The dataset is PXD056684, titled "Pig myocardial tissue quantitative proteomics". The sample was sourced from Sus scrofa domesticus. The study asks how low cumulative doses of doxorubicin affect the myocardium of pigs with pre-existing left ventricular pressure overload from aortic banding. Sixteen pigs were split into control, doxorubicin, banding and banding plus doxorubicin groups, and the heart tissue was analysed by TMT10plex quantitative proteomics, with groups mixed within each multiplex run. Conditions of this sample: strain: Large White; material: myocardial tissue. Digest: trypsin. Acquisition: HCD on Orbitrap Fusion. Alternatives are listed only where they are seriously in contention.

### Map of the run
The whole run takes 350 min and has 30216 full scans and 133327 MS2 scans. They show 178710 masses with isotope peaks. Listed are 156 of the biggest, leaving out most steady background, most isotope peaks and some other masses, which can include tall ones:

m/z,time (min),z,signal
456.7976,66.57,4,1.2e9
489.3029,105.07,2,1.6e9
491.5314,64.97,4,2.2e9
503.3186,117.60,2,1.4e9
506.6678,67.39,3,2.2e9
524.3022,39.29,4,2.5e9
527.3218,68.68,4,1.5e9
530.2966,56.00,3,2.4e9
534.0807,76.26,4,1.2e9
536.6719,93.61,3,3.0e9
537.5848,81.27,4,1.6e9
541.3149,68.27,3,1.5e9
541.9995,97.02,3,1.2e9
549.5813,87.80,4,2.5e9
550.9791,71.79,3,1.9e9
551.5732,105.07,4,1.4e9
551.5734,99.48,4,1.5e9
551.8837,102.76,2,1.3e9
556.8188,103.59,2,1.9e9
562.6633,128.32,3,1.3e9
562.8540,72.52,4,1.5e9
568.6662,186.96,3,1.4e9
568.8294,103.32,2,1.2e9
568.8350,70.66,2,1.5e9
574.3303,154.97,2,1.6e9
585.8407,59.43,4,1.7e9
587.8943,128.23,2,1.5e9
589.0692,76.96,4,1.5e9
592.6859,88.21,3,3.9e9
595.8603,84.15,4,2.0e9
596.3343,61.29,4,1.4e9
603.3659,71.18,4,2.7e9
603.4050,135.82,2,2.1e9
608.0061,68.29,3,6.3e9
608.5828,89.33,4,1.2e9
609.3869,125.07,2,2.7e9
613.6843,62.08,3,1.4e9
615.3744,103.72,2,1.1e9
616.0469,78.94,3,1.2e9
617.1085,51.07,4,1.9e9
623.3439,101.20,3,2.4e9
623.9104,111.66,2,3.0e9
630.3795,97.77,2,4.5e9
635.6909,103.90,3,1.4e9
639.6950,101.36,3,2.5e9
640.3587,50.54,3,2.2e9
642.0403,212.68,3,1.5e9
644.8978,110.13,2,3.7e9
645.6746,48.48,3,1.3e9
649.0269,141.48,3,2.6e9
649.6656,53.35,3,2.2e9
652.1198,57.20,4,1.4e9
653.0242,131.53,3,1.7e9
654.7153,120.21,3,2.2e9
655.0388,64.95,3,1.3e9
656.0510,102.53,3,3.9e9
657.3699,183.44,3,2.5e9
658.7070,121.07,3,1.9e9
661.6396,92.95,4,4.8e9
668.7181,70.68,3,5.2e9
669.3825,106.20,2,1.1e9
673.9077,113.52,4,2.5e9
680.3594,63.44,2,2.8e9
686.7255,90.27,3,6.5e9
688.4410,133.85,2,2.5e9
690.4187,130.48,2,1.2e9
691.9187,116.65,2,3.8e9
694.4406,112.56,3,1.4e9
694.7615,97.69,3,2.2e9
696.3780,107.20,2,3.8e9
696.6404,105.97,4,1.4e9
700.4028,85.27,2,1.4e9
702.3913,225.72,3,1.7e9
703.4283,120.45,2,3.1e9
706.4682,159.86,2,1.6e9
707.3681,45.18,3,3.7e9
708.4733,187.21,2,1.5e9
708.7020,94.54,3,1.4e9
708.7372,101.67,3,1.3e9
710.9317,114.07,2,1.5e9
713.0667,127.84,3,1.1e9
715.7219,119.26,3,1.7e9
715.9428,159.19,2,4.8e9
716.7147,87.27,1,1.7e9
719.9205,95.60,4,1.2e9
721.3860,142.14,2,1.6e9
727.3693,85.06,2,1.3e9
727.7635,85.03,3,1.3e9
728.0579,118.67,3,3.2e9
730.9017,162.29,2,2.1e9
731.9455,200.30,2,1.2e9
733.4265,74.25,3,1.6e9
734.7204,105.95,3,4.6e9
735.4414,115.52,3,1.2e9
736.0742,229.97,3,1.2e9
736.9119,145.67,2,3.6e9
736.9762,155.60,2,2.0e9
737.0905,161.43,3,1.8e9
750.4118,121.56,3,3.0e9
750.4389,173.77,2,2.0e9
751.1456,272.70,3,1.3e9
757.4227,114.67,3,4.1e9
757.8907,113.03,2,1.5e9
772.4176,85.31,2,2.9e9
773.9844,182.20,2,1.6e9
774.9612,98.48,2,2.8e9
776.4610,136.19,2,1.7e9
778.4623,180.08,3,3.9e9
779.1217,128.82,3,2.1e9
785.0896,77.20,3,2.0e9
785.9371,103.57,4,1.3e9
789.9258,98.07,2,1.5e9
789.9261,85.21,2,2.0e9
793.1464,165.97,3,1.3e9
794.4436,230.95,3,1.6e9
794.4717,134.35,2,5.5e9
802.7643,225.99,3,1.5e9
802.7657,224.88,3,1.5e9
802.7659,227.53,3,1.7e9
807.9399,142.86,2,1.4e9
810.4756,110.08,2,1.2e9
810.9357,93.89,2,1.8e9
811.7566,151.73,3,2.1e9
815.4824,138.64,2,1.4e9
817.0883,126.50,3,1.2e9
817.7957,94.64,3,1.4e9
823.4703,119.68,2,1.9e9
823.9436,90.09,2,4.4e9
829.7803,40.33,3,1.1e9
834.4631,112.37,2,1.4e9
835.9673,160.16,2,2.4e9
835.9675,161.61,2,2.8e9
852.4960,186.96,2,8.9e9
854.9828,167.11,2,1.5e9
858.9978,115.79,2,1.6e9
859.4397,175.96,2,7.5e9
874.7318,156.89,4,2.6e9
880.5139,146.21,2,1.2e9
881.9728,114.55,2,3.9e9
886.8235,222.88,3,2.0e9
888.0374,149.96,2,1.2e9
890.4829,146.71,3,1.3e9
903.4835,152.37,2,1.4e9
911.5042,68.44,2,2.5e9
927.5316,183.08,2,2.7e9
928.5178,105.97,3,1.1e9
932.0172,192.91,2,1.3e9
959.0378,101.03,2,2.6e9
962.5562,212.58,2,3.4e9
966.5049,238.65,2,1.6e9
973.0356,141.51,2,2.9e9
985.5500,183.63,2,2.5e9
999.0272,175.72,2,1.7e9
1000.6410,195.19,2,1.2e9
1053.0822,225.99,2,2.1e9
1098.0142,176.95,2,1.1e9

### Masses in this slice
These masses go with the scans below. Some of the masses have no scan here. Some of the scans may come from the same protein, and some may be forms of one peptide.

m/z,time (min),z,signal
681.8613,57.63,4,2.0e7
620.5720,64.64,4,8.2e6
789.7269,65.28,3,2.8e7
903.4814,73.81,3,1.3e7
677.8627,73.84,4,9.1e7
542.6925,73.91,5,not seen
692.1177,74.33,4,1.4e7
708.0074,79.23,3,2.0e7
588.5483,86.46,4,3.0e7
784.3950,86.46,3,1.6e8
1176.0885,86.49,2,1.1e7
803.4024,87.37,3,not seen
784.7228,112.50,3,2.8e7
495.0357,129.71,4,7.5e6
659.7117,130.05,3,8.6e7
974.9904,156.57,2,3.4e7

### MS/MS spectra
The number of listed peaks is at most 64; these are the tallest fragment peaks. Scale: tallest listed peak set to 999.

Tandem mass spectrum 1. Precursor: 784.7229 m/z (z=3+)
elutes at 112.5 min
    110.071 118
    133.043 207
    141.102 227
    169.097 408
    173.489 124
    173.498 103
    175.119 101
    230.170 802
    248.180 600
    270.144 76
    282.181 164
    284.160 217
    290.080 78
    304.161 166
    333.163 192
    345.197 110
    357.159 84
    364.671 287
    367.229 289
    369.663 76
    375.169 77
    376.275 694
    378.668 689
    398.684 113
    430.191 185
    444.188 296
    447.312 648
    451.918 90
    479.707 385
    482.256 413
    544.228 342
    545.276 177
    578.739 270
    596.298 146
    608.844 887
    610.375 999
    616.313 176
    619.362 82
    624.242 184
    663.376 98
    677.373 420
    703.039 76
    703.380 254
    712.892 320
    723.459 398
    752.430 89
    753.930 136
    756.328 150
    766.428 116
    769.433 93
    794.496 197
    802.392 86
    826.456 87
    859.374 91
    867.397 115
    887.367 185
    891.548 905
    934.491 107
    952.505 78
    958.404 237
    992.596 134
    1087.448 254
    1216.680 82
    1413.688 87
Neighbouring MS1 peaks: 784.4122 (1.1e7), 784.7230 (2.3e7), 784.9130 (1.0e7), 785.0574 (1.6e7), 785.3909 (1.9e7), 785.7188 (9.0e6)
Marked peaks:
ion	m/z
y1	376.275
y2	447.312
y3	610.375
y4	723.459
y5	794.496
y6	891.548
y7	992.596
b1	367.229
b2	482.256
b3	596.298
b4	756.328
b4^2	378.668
b5	887.367
b5^2	444.188
b6	958.404
b6^2	479.707
b7	1087.448
b7^2	544.228
b8^2	624.242
b4-18^2	369.663
a5	859.374
int. PA-28	141.102
int. PA	169.097
int. TPA	270.144
int. PAI	282.181
int. EC[Carbamidomethyl]	290.080
int. C[Carbamidomethyl]LT-18	357.159
int. C[Carbamidomethyl]LT	375.169
imm H	110.071
imm C(cam)	133.043
intact tag	230.170
Best candidate: [TMT6plex]-HN[Deamidated]NC[Carbamidomethyl]MAEC[Carbamidomethyl]LTPAIYAK[TMT6plex], 95%
From: Creatine kinase S-type, mitochondrial (CKMT2, A0A8D0TDG9)

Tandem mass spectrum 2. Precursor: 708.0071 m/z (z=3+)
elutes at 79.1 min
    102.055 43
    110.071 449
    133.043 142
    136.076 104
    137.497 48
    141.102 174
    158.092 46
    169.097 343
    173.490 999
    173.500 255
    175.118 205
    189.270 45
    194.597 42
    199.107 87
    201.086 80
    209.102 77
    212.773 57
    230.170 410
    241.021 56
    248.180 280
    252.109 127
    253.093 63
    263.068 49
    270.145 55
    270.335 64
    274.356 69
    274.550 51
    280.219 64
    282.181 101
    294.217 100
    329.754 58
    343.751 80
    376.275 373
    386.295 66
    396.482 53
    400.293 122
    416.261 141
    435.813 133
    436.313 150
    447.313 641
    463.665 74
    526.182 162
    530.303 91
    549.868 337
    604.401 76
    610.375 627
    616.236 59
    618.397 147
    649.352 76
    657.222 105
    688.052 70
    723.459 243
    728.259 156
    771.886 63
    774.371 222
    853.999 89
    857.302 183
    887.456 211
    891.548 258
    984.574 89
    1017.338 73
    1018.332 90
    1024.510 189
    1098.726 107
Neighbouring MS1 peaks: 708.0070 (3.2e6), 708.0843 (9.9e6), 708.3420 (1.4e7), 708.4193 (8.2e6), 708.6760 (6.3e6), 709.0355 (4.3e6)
Against scan 1, the neutral mass is about 230.15 Da lighter. Recurring here: scan 1's y1, y2, y3, y4 and y6. Moved by the same mass: that scan's b2 to 252.109, b4 to 526.182, b5 to 657.222, b6 to 728.259, b7 to 857.302.
Marked peaks:
ion	m/z
y1	376.275
y2	447.313
y3	610.375
y4	723.459
y6	891.548
b2	252.109
b4	526.182
b5	657.222
b6	728.259
b7	857.302
b8	1017.338
b10^2	616.236
int. TPA	270.145
int. PAI	282.181
imm E	102.055
imm H	110.071
imm C(cam)	133.043
imm Y	136.076
intact tag	230.170
Best candidate: HNNC[Carbamidomethyl]MAEC[Carbamidomethyl]LTPAIYAK[TMT6plex], 99%
From: Creatine kinase S-type, mitochondrial (CKMT2, A0A8D0TDG9)

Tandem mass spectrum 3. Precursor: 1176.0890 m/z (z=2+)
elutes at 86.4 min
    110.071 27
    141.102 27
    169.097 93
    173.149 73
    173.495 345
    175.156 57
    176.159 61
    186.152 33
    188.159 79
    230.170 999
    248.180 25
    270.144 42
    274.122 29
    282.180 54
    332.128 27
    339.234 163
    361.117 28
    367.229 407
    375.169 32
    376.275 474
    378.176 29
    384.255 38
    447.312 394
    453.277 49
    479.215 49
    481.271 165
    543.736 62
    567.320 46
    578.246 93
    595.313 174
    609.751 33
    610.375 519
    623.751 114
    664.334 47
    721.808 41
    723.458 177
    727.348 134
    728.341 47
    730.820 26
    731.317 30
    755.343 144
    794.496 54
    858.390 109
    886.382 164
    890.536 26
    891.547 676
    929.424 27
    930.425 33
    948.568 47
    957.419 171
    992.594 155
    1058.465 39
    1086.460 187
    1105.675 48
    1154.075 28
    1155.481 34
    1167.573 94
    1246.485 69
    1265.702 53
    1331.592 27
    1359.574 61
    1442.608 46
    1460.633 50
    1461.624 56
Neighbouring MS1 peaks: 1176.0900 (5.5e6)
Compared with scan 2, the neutral mass is about 229.16 Da heavier. Recurring here: scan 2's y1, y2, y3, y4 and y6. Moved by the same mass: that scan's b2 to 481.271, b4 to 755.343, b5 to 886.382, b6 to 957.419, b7 to 1086.460.
Marked peaks:
ion	m/z
y1	376.275
y2	447.312
y3	610.375
y4	723.458
y5	794.496
y6	891.547
y7	992.594
y8	1105.675
y9	1265.702
b1	367.229
b2	481.271
b3	595.313
b4	755.343
b5	886.382
b6	957.419
b7	1086.460
b8	1246.485
b8^2	623.751
b9	1359.574
b10	1460.633
b10^2	730.820
b10-18	1442.608
b10-18^2	721.808
a1	339.234
a2	453.277
a3	567.320
a4	727.348
a5	858.390
a6	929.424
a7	1058.465
precursor-17^2	1167.573
int. PA-28	141.102
int. PA	169.097
int. TPA	270.144
int. C[Carbamidomethyl]L	274.122
int. PAI	282.180
int. MAE	332.128
int. AEC[Carbamidomethyl]	361.117
int. C[Carbamidomethyl]LT	375.169
imm H	110.071
intact tag	230.170
b10^2 13C	731.317
b10 13C	1461.624
Best candidate: [TMT6plex]-HNNC[Carbamidomethyl]MAEC[Carbamidomethyl]LTPAIYAK[TMT6plex], 99%
From: Creatine kinase S-type, mitochondrial (CKMT2, A0A8D0TDG9)

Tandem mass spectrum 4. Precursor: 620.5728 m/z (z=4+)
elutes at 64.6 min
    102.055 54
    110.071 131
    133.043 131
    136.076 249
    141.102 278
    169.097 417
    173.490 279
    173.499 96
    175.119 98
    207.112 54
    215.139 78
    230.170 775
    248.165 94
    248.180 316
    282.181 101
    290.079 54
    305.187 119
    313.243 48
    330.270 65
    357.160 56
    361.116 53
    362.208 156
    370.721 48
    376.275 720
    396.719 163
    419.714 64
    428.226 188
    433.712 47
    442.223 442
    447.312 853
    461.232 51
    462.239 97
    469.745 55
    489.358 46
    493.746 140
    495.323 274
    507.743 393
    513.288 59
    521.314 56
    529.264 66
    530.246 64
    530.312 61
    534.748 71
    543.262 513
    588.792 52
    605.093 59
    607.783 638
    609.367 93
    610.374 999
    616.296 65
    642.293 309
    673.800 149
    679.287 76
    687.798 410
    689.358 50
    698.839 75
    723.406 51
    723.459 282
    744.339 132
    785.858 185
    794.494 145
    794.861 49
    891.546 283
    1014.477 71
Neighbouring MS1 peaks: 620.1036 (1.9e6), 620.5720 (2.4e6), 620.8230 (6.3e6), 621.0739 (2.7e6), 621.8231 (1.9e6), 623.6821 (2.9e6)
Against scan 3, the neutral mass is about 128.10 Da heavier. Recurring here: that scan's y1, y2, y3, y4, y5 and y6. Moved by the same mass, divided by the ion's charge: scan 3's b1 to 495.323 (b2 here), b2 to 609.367 (b3 here), b3 to 723.406 (b4 here), b5 to 1014.477 (b6 here), b8^2 to 687.798 (b9^2 here).
Marked peaks:
ion	m/z
y1	376.275
y2	447.312
y3	610.374
y4	723.459
y5	794.494
y6	891.546
b2	495.323
b2^2	248.165
b3	609.367
b3^2	305.187
b4	723.406
b4^2	362.208
b5^2	442.223
b6	1014.477
b6^2	507.743
b7^2	543.262
b8^2	607.783
b9^2	687.798
b10^2	744.339
b11^2	794.861
b11^3	530.246
b5-17^2	433.712
b7-17^2	534.748
b9-17^2	679.287
b11-18^2	785.858
a1	330.270
int. PA-28	141.102
int. PA	169.097
int. LT	215.139
int. PAI	282.181
int. EC[Carbamidomethyl]	290.079
int. AEC[Carbamidomethyl]	361.116
imm E	102.055
imm H	110.071
imm C(cam)	133.043
imm Y	136.076
intact tag	230.170
Best candidate: K[TMT6plex]HNNC[Carbamidomethyl]MAEC[Carbamidomethyl]LTPAIYAK[TMT6plex], 50% / [TMT6plex]-KHNNC[Carbamidomethyl]MAEC[Carbamidomethyl]LTPAIYAK[TMT6plex], 45%
Localization is not certain.
From: Creatine kinase S-type, mitochondrial (CKMT2, A0A8D0TDG9)

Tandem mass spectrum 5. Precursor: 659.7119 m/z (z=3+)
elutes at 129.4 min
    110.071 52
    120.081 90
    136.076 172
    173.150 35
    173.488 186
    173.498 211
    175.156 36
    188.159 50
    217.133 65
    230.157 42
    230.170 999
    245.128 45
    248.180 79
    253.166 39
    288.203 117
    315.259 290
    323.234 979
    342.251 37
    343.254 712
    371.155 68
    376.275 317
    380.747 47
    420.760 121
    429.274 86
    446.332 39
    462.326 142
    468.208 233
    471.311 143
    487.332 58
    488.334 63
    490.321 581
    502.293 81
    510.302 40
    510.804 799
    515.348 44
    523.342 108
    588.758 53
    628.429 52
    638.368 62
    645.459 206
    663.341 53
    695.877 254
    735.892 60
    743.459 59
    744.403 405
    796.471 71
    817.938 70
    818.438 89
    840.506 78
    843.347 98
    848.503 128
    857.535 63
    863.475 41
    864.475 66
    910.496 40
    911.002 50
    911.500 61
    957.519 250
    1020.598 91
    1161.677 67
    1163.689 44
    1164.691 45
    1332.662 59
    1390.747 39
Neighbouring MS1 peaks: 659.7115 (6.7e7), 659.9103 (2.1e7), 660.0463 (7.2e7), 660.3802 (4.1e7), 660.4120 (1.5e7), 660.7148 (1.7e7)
Marked peaks:
ion	m/z
y1	376.275
y3	645.459
y3^2	323.234
y4^2	380.747
y5	857.535
y5^2	429.274
y6	1020.598
y6^2	510.804
y10	1390.747
y10^2	695.877
y11^2	744.403
y12^2	817.938
b1	343.254
b2	490.321
b7	957.519
b10	1332.662
y2-17	515.348
y3-17	628.429
y4-17	743.459
y5-17	840.506
y5-17^2	420.760
y6-17^2	502.293
y11-17^2	735.892
a1	315.259
a2	462.326
int. FP-28	217.133
int. FP	245.128
int. PSAD	371.155
int. PPSAD	468.208
imm F	120.081
imm Y	136.076
intact tag	230.170
y12^2 13C	818.438
Best candidate: [TMT6plex]-LFPPSADYPDLRK[TMT6plex], 99%
From: Creatine kinase S-type, mitochondrial (CKMT2, A0A8D0TDG9)

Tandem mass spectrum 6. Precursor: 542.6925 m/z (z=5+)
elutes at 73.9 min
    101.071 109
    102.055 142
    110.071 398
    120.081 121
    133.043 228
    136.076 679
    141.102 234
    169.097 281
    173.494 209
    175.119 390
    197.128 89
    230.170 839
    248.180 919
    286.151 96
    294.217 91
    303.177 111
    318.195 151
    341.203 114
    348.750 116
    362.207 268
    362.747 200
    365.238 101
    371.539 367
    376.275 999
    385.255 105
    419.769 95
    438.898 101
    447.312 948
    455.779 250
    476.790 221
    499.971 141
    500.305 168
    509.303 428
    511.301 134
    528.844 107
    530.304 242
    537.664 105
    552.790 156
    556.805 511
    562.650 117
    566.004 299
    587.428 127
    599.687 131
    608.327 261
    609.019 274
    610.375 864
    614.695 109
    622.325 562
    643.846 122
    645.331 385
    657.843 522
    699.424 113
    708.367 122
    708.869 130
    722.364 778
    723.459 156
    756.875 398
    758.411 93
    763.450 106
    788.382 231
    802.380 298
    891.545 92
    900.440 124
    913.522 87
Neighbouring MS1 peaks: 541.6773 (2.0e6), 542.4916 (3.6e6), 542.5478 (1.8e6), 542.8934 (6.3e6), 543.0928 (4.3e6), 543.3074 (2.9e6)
Marked peaks:
ion	m/z
y1	376.275
y2	447.312
y3	610.375
y4	723.459
y6	891.545
b1	587.428
b1^2	294.217
b2^2	362.747
b3^2	419.769
b4^2	476.790
b4^3	318.195
b5^2	556.805
b5^3	371.539
b6^2	622.325
b7^2	657.843
b7^3	438.898
b8^2	722.364
b9^2	802.380
b11-18^2	900.440
int. PA-28	141.102
int. PA	169.097
imm E	102.055
imm H	110.071
imm C(cam)	133.043
imm Y	136.076
intact tag	230.170
Best candidate: [TMT6plex]-K[TMT6plex]HNNC[Carbamidomethyl]MAEC[Carbamidomethyl]LTPAIYAK[TMT6plex] picked at isotope +1, 99%
From: Creatine kinase S-type, mitochondrial (CKMT2, A0A8D0TDG9)

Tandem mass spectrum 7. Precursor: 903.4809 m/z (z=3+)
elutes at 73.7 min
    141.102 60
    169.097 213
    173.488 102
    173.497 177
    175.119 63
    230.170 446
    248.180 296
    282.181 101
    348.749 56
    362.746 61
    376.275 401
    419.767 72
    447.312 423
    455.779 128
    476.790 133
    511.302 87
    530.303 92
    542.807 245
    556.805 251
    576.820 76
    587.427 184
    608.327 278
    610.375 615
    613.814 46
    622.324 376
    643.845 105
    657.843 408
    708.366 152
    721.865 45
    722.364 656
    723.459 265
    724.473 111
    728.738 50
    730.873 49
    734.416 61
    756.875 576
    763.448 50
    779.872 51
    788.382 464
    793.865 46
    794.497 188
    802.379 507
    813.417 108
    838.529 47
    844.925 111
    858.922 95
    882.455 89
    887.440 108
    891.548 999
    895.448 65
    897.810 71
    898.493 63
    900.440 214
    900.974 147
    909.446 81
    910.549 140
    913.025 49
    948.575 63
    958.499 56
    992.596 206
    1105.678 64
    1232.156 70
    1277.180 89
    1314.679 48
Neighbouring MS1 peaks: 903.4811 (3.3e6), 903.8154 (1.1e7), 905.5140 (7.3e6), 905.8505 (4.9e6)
Relative to scan 3, the neutral mass is about 357.26 Da heavier. Recurring here: that scan's y1, y2, y3, y4, y5, y6, y7 and y8. Moved by the same mass, divided by the ion's charge: that scan's b2 to 838.529 (b3 here), b6 to 1314.679 (b7 here), b8^2 to 802.379 (b9^2 here), b10^2 to 909.446 (b11^2 here).
Marked peaks:
ion	m/z
y1	376.275
y2	447.312
y3	610.375
y4	723.459
y5	794.497
y6	891.548
y7	992.596
y8	1105.678
b1	587.427
b2^2	362.746
b3	838.529
b3^2	419.767
b4^2	476.790
b5^2	556.805
b6^2	622.324
b7	1314.679
b7^2	657.843
b8^2	722.364
b9^2	802.379
b10^2	858.922
b11^2	909.446
b6-17^2	613.814
b9-17^2	793.865
b11-18^2	900.440
precursor-17^3	897.810
int. PA-28	141.102
int. PA	169.097
int. PAI	282.181
intact tag	230.170
Best candidate: [TMT6plex]-K[TMT6plex]HNNC[Carbamidomethyl]MAEC[Carbamidomethyl]LTPAIYAK[TMT6plex], 99%
From: Creatine kinase S-type, mitochondrial (CKMT2, A0A8D0TDG9)

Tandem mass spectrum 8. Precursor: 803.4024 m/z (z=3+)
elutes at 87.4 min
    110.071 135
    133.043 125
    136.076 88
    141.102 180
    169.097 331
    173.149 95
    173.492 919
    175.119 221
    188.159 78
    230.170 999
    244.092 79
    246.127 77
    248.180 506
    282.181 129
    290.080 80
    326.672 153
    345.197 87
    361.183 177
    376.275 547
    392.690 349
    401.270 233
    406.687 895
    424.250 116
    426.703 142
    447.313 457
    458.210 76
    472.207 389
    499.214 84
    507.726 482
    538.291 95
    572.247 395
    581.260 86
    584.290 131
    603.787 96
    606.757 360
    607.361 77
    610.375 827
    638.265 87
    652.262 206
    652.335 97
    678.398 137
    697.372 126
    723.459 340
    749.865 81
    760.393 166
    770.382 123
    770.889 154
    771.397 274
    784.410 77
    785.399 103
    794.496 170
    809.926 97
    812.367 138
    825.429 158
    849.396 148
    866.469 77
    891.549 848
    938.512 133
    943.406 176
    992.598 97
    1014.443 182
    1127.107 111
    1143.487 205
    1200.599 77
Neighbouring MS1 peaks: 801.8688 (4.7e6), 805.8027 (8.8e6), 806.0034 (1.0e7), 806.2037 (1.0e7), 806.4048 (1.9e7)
Compared with scan 3, the neutral mass is about 57.02 Da heavier. Recurring here: scan 3's y1, y2, y3, y4, y5, y6 and y7. Shifted by that mass: that scan's b1 to 424.250, b2 to 538.291, b3 to 652.335, b4 to 812.367, b5 to 943.406.
Marked peaks:
ion	m/z
y1	376.275
y2	447.313
y3	610.375
y4	723.459
y5	794.496
y6	891.549
y7	992.598
b1	424.250
b2	538.291
b3	652.335
b3^2	326.672
b4	812.367
b4^2	406.687
b5	943.406
b5^2	472.207
b6	1014.443
b6^2	507.726
b7	1143.487
b7^2	572.247
b8^2	652.262
b6-17^2	499.214
int. PA-28	141.102
int. PA	169.097
int. PAI	282.181
int. EC[Carbamidomethyl]	290.080
imm H	110.071
imm C(cam)	133.043
imm Y	136.076
intact tag	230.170
Best candidate: [TMT6plex]-H[Carbamidomethyl]NNC[Carbamidomethyl]MAEC[Carbamidomethyl]LTPAIYAK[TMT6plex], 90%
From: Creatine kinase S-type, mitochondrial (CKMT2, A0A8D0TDG9)

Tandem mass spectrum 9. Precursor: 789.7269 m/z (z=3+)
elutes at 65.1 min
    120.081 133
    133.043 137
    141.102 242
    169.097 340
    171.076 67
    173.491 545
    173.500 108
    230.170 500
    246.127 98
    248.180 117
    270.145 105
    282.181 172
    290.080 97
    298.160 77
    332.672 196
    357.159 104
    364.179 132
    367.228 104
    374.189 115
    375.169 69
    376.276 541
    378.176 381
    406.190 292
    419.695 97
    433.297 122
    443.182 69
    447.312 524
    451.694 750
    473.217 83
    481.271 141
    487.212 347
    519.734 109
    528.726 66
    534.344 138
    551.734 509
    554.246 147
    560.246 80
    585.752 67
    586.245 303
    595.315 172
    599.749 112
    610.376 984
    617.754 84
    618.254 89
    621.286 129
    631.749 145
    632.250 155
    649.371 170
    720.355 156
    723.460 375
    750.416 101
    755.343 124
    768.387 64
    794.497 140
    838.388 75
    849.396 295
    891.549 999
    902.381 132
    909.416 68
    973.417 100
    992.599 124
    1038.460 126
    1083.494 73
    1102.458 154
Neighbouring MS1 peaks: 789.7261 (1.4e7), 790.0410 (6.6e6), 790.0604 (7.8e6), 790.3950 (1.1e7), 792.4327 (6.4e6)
Relative to scan 3, the neutral mass is about 16.00 Da heavier. Recurring here: scan 3's b4, y1, y2, y3, y4, y5, y6 and y7. Moved by the same mass, divided by the ion's charge: scan 3's b5 to 902.381, b6 to 973.417, b7 to 1102.458, b8^2 to 631.749.
Marked peaks:
ion	m/z
y1	376.276
y2	447.312
y3	610.376
y4	723.460
y5	794.497
y6	891.549
y7	992.599
b1	367.228
b2	481.271
b3	595.315
b3^2	298.160
b4	755.343
b4^2	378.176
b5	902.381
b5^2	451.694
b6	973.417
b6^2	487.212
b7	1102.458
b7^2	551.734
b8^2	631.749
b5-64	838.388
b5-17^2	443.182
b6-64	909.416
b7-64	1038.460
int. PA-28	141.102
int. PA	169.097
int. TPA	270.145
int. PAI	282.181
int. EC[Carbamidomethyl]	290.080
int. C[Carbamidomethyl]LT-18	357.159
int. C[Carbamidomethyl]LT	375.169
imm C(cam)	133.043
intact tag	230.170
b8^2 13C	632.250
Best candidate: [TMT6plex]-HNNC[Carbamidomethyl]M[Oxidation]AEC[Carbamidomethyl]LTPAIYAK[TMT6plex], 99%
From: Creatine kinase S-type, mitochondrial (CKMT2, A0A8D0TDG9)

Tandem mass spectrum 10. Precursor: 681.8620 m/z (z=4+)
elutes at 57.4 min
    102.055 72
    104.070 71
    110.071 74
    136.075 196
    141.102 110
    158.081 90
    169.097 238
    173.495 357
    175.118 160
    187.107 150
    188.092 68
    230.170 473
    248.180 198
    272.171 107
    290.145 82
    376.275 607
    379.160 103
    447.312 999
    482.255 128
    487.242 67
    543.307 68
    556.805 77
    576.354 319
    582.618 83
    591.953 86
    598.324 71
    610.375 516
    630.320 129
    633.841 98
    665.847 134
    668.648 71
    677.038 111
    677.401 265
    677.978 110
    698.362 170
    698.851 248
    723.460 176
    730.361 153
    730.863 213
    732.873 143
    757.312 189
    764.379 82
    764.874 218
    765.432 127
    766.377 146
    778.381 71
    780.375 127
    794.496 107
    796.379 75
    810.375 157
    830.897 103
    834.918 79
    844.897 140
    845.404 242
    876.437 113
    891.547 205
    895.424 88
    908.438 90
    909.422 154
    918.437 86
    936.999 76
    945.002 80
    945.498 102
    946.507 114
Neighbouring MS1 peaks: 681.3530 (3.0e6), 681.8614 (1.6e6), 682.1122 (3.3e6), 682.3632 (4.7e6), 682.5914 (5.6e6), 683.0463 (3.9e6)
Relative to scan 7, this peptide measures about 16.00 Da heavier. The peaks in common include that scan's b5^2, y1, y2, y3, y4, y5 and y6. Moved by the same mass, divided by the ion's charge: that scan's b6^2 to 630.320, b7^2 to 665.847, b8^2 to 730.361, b9^2 to 810.375.
Marked peaks:
ion	m/z
y1	376.275
y2	447.312
y3	610.375
y4	723.460
y5	794.496
y6	891.547
b5^2	556.805
b6^2	630.320
b7^2	665.847
b8^2	730.361
b8^3	487.242
b9^2	810.375
b11-18^2	908.438
imm E	102.055
imm H	110.071
imm Y	136.075
intact tag	230.170
b8^2 13C	730.863
Best candidate: [TMT6plex]-K[TMT6plex]HNNC[Carbamidomethyl]M[Oxidation]AEC[Carbamidomethyl]LTPAIYAK[TMT6plex], 99%
From: Creatine kinase S-type, mitochondrial (CKMT2, A0A8D0TDG9)

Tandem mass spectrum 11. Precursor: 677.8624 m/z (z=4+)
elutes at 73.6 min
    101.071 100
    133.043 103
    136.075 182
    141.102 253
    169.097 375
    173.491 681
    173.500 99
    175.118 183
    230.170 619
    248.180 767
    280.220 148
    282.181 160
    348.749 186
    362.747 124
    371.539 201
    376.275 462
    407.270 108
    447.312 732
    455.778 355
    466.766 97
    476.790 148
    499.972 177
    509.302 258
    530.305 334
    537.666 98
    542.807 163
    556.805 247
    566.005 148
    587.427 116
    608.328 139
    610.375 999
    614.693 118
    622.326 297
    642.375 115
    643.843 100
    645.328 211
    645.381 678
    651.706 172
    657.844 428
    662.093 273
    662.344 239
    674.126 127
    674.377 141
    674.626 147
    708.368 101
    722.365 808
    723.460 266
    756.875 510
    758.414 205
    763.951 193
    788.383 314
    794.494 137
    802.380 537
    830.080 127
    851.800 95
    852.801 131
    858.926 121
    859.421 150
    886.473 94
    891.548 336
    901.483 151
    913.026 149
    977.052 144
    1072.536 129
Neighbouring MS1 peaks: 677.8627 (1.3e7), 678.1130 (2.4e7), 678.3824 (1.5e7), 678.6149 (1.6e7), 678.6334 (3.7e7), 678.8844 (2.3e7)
The same neutral mass as scan 7, in a different charge state and at about the same time. Recurring here: that scan's b9^2, b10^2, y1, y2, y3, y4, y5 and y6.
Marked peaks:
ion	m/z
y1	376.275
y2	447.312
y3	610.375
y4	723.460
y5	794.494
y6	891.548
b1	587.427
b2^2	362.747
b4^2	476.790
b5^2	556.805
b5^3	371.539
b6^2	622.326
b7^2	657.844
b8^2	722.365
b9^2	802.380
b10^2	858.926
int. PAI	282.181
imm C(cam)	133.043
imm Y	136.075
intact tag	230.170
b10^2 13C	859.421
Best candidate: [TMT6plex]-K[TMT6plex]HNNC[Carbamidomethyl]MAEC[Carbamidomethyl]LTPAIYAK[TMT6plex], 99%
From: Creatine kinase S-type, mitochondrial (CKMT2, A0A8D0TDG9)

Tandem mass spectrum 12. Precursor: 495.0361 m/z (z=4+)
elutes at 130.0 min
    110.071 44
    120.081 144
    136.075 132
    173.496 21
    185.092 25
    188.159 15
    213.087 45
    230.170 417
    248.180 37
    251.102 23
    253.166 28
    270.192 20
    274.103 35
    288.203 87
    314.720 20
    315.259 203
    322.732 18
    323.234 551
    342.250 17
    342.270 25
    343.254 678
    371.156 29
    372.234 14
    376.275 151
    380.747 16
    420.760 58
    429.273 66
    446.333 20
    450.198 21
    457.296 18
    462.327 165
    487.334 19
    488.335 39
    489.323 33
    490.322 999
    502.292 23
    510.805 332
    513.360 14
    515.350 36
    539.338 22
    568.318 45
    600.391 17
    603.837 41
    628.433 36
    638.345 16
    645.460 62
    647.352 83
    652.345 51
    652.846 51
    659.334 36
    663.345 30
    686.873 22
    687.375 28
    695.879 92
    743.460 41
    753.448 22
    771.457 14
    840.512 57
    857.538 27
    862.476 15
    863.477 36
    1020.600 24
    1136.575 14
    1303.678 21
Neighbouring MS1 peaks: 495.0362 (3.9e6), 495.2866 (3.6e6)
The same neutral mass as scan 5, in a different charge state. The peaks in common include that scan's y3, y3^2, y4^2, y5, y5^2, y6, y6^2 and y10^2.
Marked peaks:
ion	m/z
y1	376.275
y3	645.460
y3^2	323.234
y4^2	380.747
y5	857.538
y5^2	429.273
y6	1020.600
y6^2	510.805
y7^2	568.318
y8^2	603.837
y9^2	647.352
y10^2	695.879
b1	343.254
b2	490.322
b5	771.457
y2-17	515.350
y3-17	628.433
y3-17^2	314.720
y4-17	743.460
y4-17^2	372.234
y5-17	840.512
y5-17^2	420.760
y6-17^2	502.292
y9-18^2	638.345
y10-18^2	686.873
b5-18	753.448
a1	315.259
a2	462.327
int. PS	185.092
int. PD	213.087
int. LR	270.192
int. SAD	274.103
int. PSAD	371.156
imm F	120.081
imm Y	136.075
intact tag	230.170
y10-18^2 13C	687.375
Best candidate: [TMT6plex]-LFPPSADYPDLRK[TMT6plex], 99%
From: Creatine kinase S-type, mitochondrial (CKMT2, A0A8D0TDG9)

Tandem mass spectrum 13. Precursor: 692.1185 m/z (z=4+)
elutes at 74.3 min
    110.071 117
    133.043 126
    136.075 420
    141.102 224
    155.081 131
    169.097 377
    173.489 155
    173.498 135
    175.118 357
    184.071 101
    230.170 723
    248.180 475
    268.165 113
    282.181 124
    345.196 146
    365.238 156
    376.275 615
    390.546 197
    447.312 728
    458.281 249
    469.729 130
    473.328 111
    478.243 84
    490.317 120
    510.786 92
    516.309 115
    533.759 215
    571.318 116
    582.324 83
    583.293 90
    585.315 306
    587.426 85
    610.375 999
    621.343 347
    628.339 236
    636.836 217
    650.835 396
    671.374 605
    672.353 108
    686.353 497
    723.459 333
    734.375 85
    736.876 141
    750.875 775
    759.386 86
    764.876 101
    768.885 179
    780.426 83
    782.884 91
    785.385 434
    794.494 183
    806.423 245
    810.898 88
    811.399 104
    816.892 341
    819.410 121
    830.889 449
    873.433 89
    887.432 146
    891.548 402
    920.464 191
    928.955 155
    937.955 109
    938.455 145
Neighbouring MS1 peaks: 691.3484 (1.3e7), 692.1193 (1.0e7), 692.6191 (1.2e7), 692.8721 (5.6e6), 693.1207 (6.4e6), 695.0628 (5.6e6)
Against scan 7, the neutral mass is about 57.02 Da heavier. Recurring here: that scan's b1, y1, y2, y3, y4, y5 and y6. Shifted by that mass, divided by the ion's charge: that scan's b5^2 to 585.315, b6^2 to 650.835, b7^2 to 686.353, b8^2 to 750.875, b9^2 to 830.889.
Marked peaks:
ion	m/z
y1	376.275
y2	447.312
y3	610.375
y4	723.459
y5	794.494
y6	891.548
b1	587.426
b5^2	585.315
b5^3	390.546
b6^2	650.835
b7^2	686.353
b8^2	750.875
b9^2	830.889
b10^2	887.432
b11^2	937.955
b11-18^2	928.955
int. PA-28	141.102
int. PA	169.097
int. PAI	282.181
imm H	110.071
imm C(cam)	133.043
imm Y	136.075
intact tag	230.170
b11^2 13C	938.455
Best candidate: [TMT6plex]-K[TMT6plex]H[Carbamidomethyl]NNC[Carbamidomethyl]MAEC[Carbamidomethyl]LTPAIYAK[TMT6plex], 70%
From: Creatine kinase S-type, mitochondrial (CKMT2, A0A8D0TDG9), if the peptide is right

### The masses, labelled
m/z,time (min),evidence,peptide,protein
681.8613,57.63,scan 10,[TMT6plex]-K[TMT6plex]HNNC[Carbamidomethyl]M[Oxidation]AEC[Carbamidomethyl]LTPAIYAK[TMT6plex],CKMT2
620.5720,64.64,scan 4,K[TMT6plex]HNNC[Carbamidomethyl]MAEC[Carbamidomethyl]LTPAIYAK[TMT6plex] (site uncertain),CKMT2
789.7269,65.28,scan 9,[TMT6plex]-HNNC[Carbamidomethyl]M[Oxidation]AEC[Carbamidomethyl]LTPAIYAK[TMT6plex],CKMT2
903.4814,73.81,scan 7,[TMT6plex]-K[TMT6plex]HNNC[Carbamidomethyl]MAEC[Carbamidomethyl]LTPAIYAK[TMT6plex],CKMT2
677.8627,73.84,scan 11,[TMT6plex]-K[TMT6plex]HNNC[Carbamidomethyl]MAEC[Carbamidomethyl]LTPAIYAK[TMT6plex],CKMT2
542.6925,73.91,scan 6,[TMT6plex]-K[TMT6plex]HNNC[Carbamidomethyl]MAEC[Carbamidomethyl]LTPAIYAK[TMT6plex] picked at isotope +1,CKMT2
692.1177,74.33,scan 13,[TMT6plex]-K[TMT6plex]H[Carbamidomethyl]NNC[Carbamidomethyl]MAEC[Carbamidomethyl]LTPAIYAK[TMT6plex] (uncertain),"CKMT2, if the peptide is right"
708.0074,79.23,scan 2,HNNC[Carbamidomethyl]MAEC[Carbamidomethyl]LTPAIYAK[TMT6plex],CKMT2
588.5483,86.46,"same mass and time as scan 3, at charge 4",[TMT6plex]-HNNC[Carbamidomethyl]MAEC[Carbamidomethyl]LTPAIYAK[TMT6plex],CKMT2
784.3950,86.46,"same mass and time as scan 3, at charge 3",[TMT6plex]-HNNC[Carbamidomethyl]MAEC[Carbamidomethyl]LTPAIYAK[TMT6plex],CKMT2
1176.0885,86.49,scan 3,[TMT6plex]-HNNC[Carbamidomethyl]MAEC[Carbamidomethyl]LTPAIYAK[TMT6plex],CKMT2
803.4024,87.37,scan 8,[TMT6plex]-H[Carbamidomethyl]NNC[Carbamidomethyl]MAEC[Carbamidomethyl]LTPAIYAK[TMT6plex],CKMT2
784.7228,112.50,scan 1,[TMT6plex]-HN[Deamidated]NC[Carbamidomethyl]MAEC[Carbamidomethyl]LTPAIYAK[TMT6plex],CKMT2
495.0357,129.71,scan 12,[TMT6plex]-LFPPSADYPDLRK[TMT6plex],CKMT2
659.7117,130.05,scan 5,[TMT6plex]-LFPPSADYPDLRK[TMT6plex],CKMT2
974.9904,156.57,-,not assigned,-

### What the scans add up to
- Scans 1, 2, 3, 4, 5, 6, 7, 8, 9, 10, 11 and 12: 3 peptides of Creatine kinase S-type, mitochondrial (CKMT2, A0A8D0TDG9). These scans cover residues 123-151 of its 493 residues. Scan 13 may belong here too.